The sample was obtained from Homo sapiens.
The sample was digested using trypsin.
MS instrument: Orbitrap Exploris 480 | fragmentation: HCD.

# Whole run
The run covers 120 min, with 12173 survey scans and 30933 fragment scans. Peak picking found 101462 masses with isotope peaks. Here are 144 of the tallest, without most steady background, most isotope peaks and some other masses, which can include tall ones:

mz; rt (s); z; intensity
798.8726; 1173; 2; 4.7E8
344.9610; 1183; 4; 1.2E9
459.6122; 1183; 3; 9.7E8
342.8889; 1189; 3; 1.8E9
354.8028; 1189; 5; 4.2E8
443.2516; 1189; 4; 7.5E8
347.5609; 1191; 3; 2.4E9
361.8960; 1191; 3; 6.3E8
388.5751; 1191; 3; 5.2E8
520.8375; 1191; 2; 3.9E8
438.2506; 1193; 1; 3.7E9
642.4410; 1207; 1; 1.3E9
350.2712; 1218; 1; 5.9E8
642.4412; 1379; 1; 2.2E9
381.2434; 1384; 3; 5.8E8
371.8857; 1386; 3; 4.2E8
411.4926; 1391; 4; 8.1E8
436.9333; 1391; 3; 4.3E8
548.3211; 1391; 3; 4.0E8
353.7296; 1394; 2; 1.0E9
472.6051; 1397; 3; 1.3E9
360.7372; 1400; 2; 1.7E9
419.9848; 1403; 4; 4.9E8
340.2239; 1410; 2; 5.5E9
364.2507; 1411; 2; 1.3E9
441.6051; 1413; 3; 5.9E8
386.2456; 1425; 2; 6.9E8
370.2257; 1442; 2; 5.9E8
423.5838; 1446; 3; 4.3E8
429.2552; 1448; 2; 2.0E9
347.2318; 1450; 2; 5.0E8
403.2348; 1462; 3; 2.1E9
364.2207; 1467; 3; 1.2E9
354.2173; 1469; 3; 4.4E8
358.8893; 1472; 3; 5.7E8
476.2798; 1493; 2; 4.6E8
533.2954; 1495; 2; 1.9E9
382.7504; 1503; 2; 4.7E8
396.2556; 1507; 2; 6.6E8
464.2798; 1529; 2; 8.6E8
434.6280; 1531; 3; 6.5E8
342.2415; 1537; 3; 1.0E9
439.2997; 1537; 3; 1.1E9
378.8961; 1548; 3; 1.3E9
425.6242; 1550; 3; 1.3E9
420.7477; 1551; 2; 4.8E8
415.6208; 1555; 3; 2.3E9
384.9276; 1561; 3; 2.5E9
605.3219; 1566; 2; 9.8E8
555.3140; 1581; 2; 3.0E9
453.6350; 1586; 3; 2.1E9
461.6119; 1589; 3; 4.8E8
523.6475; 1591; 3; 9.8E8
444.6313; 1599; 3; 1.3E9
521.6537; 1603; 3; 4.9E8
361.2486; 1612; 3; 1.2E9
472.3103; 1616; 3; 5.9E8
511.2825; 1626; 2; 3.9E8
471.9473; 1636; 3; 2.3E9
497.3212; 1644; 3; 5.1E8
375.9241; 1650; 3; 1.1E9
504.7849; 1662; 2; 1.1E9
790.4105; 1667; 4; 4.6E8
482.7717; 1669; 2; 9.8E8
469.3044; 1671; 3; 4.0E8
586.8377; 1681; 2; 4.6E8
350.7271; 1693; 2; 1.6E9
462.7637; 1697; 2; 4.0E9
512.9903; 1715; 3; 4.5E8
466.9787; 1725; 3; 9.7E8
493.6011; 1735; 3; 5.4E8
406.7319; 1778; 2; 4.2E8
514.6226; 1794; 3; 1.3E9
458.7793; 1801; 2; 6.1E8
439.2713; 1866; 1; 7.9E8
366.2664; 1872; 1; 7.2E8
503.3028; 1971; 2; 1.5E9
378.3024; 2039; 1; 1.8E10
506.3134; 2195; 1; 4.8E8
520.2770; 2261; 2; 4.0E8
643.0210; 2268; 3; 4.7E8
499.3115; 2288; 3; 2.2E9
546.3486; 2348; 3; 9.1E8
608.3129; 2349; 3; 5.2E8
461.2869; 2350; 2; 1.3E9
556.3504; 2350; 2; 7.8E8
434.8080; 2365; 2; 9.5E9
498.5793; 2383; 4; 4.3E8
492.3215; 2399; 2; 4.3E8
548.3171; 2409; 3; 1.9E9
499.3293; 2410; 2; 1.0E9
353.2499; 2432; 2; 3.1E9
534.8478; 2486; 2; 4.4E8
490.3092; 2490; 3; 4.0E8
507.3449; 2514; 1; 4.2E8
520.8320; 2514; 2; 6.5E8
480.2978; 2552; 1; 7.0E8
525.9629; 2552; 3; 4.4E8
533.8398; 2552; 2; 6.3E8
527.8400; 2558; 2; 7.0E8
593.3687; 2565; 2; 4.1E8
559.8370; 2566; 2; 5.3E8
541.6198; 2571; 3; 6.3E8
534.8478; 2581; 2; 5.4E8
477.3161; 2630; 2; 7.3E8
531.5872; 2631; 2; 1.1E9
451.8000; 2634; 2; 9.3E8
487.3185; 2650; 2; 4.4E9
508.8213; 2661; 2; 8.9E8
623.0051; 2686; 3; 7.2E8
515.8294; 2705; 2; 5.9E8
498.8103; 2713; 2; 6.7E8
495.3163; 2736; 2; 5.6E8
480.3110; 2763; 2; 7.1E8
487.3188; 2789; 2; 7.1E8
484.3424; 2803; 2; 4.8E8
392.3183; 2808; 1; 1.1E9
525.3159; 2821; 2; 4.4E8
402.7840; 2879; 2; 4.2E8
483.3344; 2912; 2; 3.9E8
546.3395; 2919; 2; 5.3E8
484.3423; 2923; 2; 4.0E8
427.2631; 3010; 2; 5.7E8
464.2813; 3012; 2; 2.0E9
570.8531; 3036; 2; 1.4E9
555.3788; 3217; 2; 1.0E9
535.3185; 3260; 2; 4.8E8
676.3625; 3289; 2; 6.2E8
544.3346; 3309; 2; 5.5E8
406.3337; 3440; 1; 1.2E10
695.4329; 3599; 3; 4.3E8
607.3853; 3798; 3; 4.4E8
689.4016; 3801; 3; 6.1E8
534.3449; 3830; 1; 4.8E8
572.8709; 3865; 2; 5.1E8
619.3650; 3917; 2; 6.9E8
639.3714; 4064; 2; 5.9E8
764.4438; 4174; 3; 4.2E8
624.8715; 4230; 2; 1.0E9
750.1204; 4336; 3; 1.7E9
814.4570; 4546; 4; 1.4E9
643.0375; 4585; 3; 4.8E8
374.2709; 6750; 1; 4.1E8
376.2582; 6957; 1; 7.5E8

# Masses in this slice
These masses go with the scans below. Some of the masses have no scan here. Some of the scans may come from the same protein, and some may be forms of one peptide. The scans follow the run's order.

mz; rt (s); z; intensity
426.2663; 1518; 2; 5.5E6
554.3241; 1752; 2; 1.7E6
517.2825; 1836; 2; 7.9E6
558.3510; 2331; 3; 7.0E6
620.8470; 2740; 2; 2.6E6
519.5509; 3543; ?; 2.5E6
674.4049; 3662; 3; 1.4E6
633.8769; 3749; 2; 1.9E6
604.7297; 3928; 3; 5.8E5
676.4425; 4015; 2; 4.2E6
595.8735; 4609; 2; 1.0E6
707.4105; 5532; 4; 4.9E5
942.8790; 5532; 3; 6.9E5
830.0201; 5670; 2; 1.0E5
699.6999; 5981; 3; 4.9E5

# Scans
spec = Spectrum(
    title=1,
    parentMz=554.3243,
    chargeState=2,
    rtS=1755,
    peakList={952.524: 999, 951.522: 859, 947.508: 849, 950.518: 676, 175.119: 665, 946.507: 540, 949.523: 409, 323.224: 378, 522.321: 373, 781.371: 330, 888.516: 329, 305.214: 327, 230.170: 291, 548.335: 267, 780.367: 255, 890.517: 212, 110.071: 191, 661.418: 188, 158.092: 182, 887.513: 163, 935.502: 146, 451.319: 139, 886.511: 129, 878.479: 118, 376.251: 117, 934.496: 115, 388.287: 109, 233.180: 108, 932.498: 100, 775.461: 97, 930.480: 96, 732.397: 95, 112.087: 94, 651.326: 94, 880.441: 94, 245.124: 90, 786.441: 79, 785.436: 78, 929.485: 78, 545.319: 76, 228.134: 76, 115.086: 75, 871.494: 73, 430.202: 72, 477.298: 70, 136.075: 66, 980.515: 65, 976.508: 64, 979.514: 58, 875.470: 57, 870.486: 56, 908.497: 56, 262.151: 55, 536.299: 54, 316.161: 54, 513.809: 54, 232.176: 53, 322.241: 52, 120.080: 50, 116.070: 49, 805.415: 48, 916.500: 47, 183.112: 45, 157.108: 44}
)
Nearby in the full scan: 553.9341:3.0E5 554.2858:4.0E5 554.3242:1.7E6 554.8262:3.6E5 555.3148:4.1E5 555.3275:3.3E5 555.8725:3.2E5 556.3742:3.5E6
Shortlist:
1. [TMTpro]-ATAINASR, probability 99%
Source protein: Ral GTPase-activating protein subunit alpha-1 (RALGAPA1, Q6GYQ0)
Ion assignments:
y_1	175.119
y_2	262.151
y_7	732.397
b_1	376.251
b_2	477.298
b_3	548.335
b_4	661.418
b_5	775.461
y_1-H2O	157.108
y_1-NH3	158.092
y_2-NH3	245.124
y_3-NH3	316.161
y_4-NH3	430.202
b_7-NH3	916.500
parent-H2O++	545.319
imm R-NH3	112.087
tag ion	305.214

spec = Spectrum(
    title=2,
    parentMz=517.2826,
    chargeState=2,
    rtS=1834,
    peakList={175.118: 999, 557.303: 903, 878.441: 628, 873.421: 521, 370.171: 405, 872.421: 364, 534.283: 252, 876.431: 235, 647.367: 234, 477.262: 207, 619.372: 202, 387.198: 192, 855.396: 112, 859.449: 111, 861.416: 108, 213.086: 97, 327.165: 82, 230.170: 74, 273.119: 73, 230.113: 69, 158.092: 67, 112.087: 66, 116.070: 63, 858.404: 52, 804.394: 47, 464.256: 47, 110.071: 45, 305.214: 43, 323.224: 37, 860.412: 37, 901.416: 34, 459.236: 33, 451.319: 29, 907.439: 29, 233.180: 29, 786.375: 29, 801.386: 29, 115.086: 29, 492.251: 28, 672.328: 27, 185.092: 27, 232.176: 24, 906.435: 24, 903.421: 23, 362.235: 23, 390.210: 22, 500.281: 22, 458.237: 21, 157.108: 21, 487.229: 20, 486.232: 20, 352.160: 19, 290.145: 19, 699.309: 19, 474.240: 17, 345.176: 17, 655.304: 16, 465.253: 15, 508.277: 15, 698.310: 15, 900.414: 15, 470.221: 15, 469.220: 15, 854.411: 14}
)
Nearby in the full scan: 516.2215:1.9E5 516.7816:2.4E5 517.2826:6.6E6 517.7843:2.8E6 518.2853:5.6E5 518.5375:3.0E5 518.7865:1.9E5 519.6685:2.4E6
Shortlist:
1. [TMTpro]-GDGIPDR, probability 99%
Source protein: Immunoglobulin lambda variable 4-3 (IGLV4-3, A0A075B6K6) (or a close relative)
Ion assignments:
y_1	175.118
y_2	290.145
y_3	387.198
y_4	500.281
y_5	557.303
y_6	672.328
b_1	362.235
b_2	477.262
b_3	534.283
b_4	647.367
b_6	859.449
y_1-H2O	157.108
y_1-NH3	158.092
y_2-NH3	273.119
y_3-NH3	370.171
y_6-NH3	655.304
a_4	619.372
parent-H2O++	508.277
internal-PD-CO	185.092
internal-PD	213.086
imm R-NH3	112.087
tag ion	305.214

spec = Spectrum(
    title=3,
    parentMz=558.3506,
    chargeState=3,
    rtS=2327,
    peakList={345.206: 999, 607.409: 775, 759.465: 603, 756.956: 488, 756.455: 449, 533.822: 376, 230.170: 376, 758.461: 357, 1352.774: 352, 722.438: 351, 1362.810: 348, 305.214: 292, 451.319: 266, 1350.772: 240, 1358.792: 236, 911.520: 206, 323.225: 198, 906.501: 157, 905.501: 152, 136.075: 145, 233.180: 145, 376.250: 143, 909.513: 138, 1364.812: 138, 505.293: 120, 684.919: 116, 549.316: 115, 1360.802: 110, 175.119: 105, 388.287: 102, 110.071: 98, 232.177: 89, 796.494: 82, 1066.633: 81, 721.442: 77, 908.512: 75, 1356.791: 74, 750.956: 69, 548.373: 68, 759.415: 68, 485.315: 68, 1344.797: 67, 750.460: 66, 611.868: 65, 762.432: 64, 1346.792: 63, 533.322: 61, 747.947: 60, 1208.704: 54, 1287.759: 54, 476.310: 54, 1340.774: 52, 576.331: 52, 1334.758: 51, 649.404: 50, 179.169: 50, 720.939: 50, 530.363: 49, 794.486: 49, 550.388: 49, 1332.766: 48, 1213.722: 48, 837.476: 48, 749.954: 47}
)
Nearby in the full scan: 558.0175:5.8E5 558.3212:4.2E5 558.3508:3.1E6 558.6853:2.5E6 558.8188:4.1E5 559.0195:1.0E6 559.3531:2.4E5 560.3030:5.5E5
Shortlist:
1. [TMTpro]-K[TMTpro]VDDGVK[TMTpro], probability 95%
Source protein: GPI ethanolamine phosphate transferase 1 (PIGN, O95427)
Ion assignments:
y_1	451.319
y_2	550.388
y_3	607.409
y_4	722.438
b_3++	476.310
b_4	1066.633
b_4++	533.822
b_6++	611.868
tag ion	305.214

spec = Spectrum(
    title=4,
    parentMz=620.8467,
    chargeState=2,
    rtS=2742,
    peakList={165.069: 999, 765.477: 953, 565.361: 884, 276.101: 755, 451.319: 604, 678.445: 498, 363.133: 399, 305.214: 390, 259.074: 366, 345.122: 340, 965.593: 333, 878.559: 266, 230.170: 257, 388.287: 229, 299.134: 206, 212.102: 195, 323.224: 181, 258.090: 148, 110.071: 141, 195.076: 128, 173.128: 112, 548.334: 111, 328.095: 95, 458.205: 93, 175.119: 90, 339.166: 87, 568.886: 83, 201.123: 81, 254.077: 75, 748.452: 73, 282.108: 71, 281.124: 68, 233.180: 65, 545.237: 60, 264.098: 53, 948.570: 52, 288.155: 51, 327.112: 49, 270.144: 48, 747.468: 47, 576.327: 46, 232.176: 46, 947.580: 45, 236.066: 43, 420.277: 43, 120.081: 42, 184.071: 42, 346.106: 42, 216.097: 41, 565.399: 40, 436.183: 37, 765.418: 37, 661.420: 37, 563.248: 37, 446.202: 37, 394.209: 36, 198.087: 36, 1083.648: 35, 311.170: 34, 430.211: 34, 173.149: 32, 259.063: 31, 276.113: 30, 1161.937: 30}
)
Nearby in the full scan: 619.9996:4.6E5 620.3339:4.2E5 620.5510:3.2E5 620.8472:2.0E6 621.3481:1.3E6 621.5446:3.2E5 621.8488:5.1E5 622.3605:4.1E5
Shortlist:
1. M[Oxidation]QSLSLNK[TMTpro], probability 99%
Source protein: 28 kDa heat- and acid-stable phosphoprotein (PDAP1, Q13442)
Ion assignments:
y_1	451.319
y_2	565.361
y_3	678.445
y_4	765.477
y_5	878.559
y_6	965.593
b_2	276.101
b_3	363.133
b_5	563.248
y_2-NH3	548.334
y_3-NH3	661.420
y_4-H2O	747.468
y_4-NH3	748.452
y_6-H2O	947.580
y_6-NH3	948.570
b_2-CH4SO	212.102
b_2-H2O	258.090
b_2-NH3	259.074
b_3-CH4SO	299.134
b_3-H2O	345.122
b_3-NH3	346.106
b_4-H2O	458.205
b_5-H2O	545.237
internal-SL-CO	173.128
internal-QS-H2O	198.087
internal-SL	201.123
internal-QS	216.097
internal-SLS-H2O	270.144
internal-SLS	288.155
tag ion	305.214

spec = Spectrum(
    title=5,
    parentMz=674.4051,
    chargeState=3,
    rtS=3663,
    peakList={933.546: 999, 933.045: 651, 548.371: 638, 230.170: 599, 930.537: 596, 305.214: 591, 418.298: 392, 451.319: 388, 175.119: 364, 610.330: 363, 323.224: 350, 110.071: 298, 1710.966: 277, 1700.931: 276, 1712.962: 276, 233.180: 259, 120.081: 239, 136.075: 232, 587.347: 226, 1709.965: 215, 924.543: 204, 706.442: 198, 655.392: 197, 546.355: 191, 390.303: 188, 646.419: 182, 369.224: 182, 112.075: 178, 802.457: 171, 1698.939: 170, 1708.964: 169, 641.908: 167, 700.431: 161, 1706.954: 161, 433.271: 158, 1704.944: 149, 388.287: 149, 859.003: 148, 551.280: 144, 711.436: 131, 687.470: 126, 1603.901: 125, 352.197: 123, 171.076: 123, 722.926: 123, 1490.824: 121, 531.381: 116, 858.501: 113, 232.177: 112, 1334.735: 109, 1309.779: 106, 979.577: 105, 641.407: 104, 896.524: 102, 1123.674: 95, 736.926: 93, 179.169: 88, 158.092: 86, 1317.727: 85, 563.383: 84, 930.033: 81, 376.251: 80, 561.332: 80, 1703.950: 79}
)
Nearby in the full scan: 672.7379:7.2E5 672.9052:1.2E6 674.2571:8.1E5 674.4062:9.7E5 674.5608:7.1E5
Shortlist: not identified

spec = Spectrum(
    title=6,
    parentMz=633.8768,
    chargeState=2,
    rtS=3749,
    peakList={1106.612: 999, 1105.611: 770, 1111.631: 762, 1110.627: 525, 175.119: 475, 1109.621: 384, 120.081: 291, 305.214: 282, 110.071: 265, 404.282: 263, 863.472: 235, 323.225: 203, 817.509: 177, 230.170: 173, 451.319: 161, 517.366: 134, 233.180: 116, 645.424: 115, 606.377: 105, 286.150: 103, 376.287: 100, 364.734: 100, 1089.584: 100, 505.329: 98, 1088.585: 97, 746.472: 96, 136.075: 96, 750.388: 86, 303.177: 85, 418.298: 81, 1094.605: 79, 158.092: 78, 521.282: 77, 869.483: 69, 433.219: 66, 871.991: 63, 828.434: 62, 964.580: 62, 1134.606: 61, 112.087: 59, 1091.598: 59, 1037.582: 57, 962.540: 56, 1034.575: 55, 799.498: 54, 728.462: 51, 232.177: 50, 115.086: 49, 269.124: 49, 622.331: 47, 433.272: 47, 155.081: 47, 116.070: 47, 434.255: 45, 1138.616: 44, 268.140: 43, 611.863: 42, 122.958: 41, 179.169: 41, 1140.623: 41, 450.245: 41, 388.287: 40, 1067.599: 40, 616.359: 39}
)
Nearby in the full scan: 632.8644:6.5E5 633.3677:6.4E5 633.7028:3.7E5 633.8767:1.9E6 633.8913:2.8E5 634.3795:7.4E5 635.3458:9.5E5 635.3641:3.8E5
Shortlist:
1. [TMTpro]-VIQTAFQR, probability 99%
Source protein: Cholesteryl ester transfer protein (CETP, P11597)
Ion assignments:
y_1	175.119
y_2	303.177
y_3	450.245
y_4	521.282
y_5	622.331
y_6	750.388
y_7	863.472
b_1	404.282
b_2	517.366
b_3	645.424
b_4	746.472
b_5	817.509
b_6	964.580
y_1-NH3	158.092
y_2-NH3	286.150
y_3-NH3	433.219
b_4-H2O	728.462
b_5-H2O	799.498
a_1	376.287
imm R-NH3	112.087
imm F	120.081
tag ion	305.214

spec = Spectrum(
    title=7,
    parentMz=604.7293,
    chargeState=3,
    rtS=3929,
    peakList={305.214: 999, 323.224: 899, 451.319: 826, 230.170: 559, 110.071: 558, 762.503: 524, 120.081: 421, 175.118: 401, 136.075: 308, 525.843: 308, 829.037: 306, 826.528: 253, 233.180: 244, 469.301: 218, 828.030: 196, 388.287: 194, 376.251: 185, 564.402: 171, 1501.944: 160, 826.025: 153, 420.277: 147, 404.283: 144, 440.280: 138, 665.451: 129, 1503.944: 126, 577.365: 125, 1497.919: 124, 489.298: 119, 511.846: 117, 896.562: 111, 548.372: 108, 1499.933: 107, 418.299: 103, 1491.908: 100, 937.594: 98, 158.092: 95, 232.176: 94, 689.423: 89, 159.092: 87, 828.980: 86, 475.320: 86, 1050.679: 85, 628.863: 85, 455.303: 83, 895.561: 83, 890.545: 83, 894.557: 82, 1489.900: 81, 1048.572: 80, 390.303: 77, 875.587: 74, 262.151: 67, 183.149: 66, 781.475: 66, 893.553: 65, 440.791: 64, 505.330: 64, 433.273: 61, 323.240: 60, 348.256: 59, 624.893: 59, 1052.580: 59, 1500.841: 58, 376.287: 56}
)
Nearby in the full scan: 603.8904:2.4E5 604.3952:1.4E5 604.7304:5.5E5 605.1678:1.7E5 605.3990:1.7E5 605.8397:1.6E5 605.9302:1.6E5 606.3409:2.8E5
Shortlist:
1. [TMTpro]-AK[TMTpro]ELPTLK[TMTpro], probability 99%
Source protein: Phosphatidylinositol 5-phosphate 4-kinase type-2 alpha (PIP4K2A, P48426)
Ion assignments:
y_1	451.319
y_2	564.402
y_3	665.451
y_4	762.503
y_5	875.587
b_1	376.251
b_3	937.594
b_3++	469.301
b_4	1050.679
b_4++	525.843
b_6++	624.893
a_1	348.256
tag ion	305.214

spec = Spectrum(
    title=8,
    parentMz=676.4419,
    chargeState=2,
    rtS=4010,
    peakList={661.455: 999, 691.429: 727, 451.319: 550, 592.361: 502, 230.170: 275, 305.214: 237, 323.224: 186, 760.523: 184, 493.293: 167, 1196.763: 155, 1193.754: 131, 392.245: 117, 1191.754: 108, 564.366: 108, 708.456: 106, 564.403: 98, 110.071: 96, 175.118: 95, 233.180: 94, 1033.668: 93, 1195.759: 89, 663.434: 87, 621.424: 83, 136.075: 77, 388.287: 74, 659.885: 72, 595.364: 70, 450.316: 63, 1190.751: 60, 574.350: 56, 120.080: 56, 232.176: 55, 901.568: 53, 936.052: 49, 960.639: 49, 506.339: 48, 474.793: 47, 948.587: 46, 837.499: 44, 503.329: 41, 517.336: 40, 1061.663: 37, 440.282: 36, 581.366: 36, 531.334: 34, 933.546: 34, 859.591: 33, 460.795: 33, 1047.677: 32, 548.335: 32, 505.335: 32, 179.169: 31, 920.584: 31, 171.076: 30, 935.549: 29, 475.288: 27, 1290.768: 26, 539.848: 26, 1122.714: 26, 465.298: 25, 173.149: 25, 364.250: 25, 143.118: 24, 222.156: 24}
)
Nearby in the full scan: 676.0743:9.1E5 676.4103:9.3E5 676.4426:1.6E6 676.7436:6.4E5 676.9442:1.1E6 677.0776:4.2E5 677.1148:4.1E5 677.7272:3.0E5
Shortlist:
1. [TMTpro]-STVVPLK[TMTpro], probability 99%
Source protein: Beta-2-glycoprotein 1 (APOH, P02749)
Ion assignments:
y_1	451.319
y_2	564.403
y_3	661.455
y_4	760.523
y_5	859.591
y_6	960.639
b_1	392.245
b_2	493.293
b_3	592.361
b_4	691.429
b_6	901.568
b_3-H2O	574.350
a_1	364.250
a_2	465.298
a_3	564.366
a_4	663.434
tag ion	305.214

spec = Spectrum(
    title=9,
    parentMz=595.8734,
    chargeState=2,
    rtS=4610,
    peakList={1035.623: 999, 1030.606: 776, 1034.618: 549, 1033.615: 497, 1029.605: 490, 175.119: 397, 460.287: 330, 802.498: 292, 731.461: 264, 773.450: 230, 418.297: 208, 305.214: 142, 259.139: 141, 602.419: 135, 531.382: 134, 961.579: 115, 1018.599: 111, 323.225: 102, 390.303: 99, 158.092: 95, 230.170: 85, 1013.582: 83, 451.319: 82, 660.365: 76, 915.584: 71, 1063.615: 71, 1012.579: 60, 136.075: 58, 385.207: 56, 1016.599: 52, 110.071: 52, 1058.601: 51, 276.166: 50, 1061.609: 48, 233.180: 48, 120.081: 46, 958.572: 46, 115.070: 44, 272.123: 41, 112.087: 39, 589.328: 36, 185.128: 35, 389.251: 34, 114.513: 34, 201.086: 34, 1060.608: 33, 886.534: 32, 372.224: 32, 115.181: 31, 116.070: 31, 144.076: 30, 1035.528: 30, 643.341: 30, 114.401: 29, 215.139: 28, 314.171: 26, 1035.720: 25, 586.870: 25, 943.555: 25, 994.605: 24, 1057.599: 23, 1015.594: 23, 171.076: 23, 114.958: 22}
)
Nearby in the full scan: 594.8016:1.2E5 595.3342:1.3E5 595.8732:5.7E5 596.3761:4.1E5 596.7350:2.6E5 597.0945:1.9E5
Shortlist:
1. [TMTpro]-IIAEALTR, probability 99%
Source protein: BOS complex subunit NCLN (NCLN, Q969V3)
Ion assignments:
y_1	175.119
y_2	276.166
y_3	389.251
y_4	460.287
y_5	589.328
y_6	660.365
y_7	773.450
b_1	418.297
b_2	531.382
b_3	602.419
b_4	731.461
b_5	802.498
b_6	915.584
y_1-NH3	158.092
y_2-NH3	259.139
y_3-NH3	372.224
y_6-NH3	643.341
a_1	390.303
parent-H2O++	586.870
internal-AEA	272.123
internal-IAE	314.171
internal-IAEA	385.207
imm R-NH3	112.087
tag ion	305.214

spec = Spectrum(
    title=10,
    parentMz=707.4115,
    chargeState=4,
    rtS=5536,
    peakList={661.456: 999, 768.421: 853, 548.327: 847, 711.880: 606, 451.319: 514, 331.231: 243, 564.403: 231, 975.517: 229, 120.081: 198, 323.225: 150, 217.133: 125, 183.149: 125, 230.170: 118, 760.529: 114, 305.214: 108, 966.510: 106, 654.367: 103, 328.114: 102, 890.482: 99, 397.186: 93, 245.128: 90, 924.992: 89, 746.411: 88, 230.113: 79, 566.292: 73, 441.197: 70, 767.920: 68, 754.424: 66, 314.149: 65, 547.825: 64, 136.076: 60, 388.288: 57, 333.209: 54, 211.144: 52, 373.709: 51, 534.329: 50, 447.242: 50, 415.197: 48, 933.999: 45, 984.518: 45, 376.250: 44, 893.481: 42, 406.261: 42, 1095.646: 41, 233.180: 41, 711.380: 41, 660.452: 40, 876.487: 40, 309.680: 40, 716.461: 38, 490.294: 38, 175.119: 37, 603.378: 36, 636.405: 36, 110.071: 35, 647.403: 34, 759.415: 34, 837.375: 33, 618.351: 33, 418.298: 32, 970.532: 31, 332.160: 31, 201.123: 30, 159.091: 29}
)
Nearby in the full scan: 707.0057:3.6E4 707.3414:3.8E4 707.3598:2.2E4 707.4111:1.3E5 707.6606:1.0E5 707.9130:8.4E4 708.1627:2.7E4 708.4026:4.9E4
Against scan 8, this peptide measures about 1474.75 Da heavier. Recurring here: that scan's y_1, y_2, y_3 and y_4.
Shortlist:
1. [TMTpro]-TC[Carbamidomethyl]PK[TMTpro]PDDLPFSTVVPLK[TMTpro], probability 99%
Source protein: Beta-2-glycoprotein 1 (APOH, P02749)
Ion assignments:
y_1	451.319
y_2	564.403
y_3	661.456
y_3++	331.231
y_4	760.529
b_1	406.261
b_2	566.292
b_4	1095.646
b_4++	548.327
b_6++	654.367
b_7++	711.880
b_8++	768.421
b_10++	890.482
b_11++	933.999
b_12++	984.518
b_8-H2O++	759.415
b_11-H2O++	924.992
b_12-H2O++	975.517
internal-LP-CO	183.149
internal-TV	201.123
internal-LP	211.144
internal-PF-CO	217.133
internal-PF	245.128
internal-PFS-H2O	314.149
internal-PDD	328.114
internal-PFS	332.160
internal-PDDL	441.197
imm F	120.081
tag ion	305.214

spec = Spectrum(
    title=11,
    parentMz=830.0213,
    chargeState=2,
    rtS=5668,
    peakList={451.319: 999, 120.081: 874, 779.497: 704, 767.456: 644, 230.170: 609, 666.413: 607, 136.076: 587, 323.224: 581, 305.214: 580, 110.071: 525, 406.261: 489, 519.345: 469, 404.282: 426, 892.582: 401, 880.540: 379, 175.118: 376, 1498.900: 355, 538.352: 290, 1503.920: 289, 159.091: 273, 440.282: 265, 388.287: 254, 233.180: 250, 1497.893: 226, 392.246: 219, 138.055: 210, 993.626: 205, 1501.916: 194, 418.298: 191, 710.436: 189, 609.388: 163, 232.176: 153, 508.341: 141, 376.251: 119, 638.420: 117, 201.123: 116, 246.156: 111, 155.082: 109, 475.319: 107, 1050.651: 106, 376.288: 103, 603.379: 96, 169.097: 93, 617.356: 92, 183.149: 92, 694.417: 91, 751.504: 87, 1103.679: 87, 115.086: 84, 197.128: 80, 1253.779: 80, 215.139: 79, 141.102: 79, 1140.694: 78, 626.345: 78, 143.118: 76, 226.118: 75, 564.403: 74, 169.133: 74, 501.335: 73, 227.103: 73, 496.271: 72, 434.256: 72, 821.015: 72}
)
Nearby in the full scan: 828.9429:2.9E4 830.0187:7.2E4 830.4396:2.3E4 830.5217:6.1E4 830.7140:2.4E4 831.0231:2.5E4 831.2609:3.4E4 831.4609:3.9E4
Shortlist:
1. [TMTpro]-TLFLLGTASK[TMTpro], probability 99%
Source protein: UDP-GlcNAc:betaGal beta-1,3-N-acetylglucosaminyltransferase 7 (B3GNT7, Q8NFL0)
Ion assignments:
y_1	451.319
y_2	538.352
y_3	609.388
y_4	710.436
y_5	767.456
y_6	880.540
y_7	993.626
y_8	1140.694
y_9	1253.779
b_1	406.261
b_2	519.345
b_3	666.413
b_4	779.497
b_5	892.582
b_7	1050.651
b_2-H2O	501.335
b_8-H2O	1103.679
a_3	638.420
a_4	751.504
parent-H2O++	821.015
imm F	120.081
tag ion	305.214

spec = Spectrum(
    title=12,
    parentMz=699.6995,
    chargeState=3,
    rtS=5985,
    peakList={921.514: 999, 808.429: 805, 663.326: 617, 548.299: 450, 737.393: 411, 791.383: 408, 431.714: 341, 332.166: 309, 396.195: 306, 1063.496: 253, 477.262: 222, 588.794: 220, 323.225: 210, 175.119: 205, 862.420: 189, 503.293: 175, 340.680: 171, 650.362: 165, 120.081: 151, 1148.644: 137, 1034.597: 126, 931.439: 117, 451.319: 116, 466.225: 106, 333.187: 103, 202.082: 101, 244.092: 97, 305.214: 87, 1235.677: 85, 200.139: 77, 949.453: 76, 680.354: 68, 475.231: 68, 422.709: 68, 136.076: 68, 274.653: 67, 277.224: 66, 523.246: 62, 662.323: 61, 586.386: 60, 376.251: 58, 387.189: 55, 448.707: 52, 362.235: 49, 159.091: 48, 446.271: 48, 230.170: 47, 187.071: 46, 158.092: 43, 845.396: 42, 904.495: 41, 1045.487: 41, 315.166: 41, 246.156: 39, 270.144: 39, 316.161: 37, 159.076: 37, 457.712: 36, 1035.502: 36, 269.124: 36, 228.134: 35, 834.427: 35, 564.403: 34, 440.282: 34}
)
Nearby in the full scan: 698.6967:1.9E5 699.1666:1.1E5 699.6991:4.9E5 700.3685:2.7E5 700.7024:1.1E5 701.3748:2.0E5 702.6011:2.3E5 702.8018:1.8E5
Shortlist:
1. [TMTpro]-GDADQASNILASFGLSAR, probability 99%
Source protein: Matrin-3 (MATR3, P43243)
Ion assignments:
y_1	175.119
y_2	246.156
y_3	333.187
y_4	446.271
y_5	503.293
y_6	650.362
y_7	737.393
y_8	808.429
y_9	921.514
y_10	1034.597
y_11	1148.644
y_12	1235.677
b_1	362.235
b_2	477.262
b_3	548.299
b_4	663.326
b_5	791.383
b_6	862.420
b_7	949.453
b_8	1063.496
y_1-NH3	158.092
y_3-NH3	316.161
y_9-NH3	904.495
b_6-NH3	845.396
b_7-H2O	931.439
b_8-H2O	1045.487
a_6	834.427
a_8	1035.502
internal-AS	159.076
internal-DA	187.071
internal-NI-CO	200.139
internal-SN	202.082
internal-NI	228.134
internal-DQ	244.092
internal-SNI	315.166
imm F	120.081
tag ion	305.214

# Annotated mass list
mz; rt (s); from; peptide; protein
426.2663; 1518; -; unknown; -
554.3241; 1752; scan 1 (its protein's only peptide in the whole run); [TMTpro]-ATAINASR; RALGAPA1 (rests on one peptide)
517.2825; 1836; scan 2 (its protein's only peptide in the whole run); [TMTpro]-GDGIPDR; IGLV4-3 (or a close relative) (rests on one peptide)
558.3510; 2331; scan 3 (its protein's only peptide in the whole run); [TMTpro]-K[TMTpro]VDDGVK[TMTpro]; PIGN (rests on one peptide)
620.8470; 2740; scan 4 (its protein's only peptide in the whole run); M[Oxidation]QSLSLNK[TMTpro]; PDAP1 (rests on one peptide)
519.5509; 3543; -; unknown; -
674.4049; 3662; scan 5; unknown; -
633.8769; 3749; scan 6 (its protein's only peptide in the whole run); [TMTpro]-VIQTAFQR; CETP (rests on one peptide)
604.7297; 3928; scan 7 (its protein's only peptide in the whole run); [TMTpro]-AK[TMTpro]ELPTLK[TMTpro]; PIP4K2A (rests on one peptide)
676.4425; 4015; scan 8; [TMTpro]-STVVPLK[TMTpro]; APOH
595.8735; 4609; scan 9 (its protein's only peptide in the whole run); [TMTpro]-IIAEALTR; NCLN (rests on one peptide)
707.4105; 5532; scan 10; [TMTpro]-TC[Carbamidomethyl]PK[TMTpro]PDDLPFSTVVPLK[TMTpro]; APOH
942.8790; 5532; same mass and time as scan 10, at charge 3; [TMTpro]-TC[Carbamidomethyl]PK[TMTpro]PDDLPFSTVVPLK[TMTpro]; APOH
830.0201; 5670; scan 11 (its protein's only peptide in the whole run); [TMTpro]-TLFLLGTASK[TMTpro]; B3GNT7 (rests on one peptide)
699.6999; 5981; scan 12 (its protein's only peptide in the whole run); [TMTpro]-GDADQASNILASFGLSAR; MATR3 (rests on one peptide)

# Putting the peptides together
- Scans 8 and 10: 2 peptides of Beta-2-glycoprotein 1 (APOH, P02749). These scans cover residues 22-38 of its 345 residues.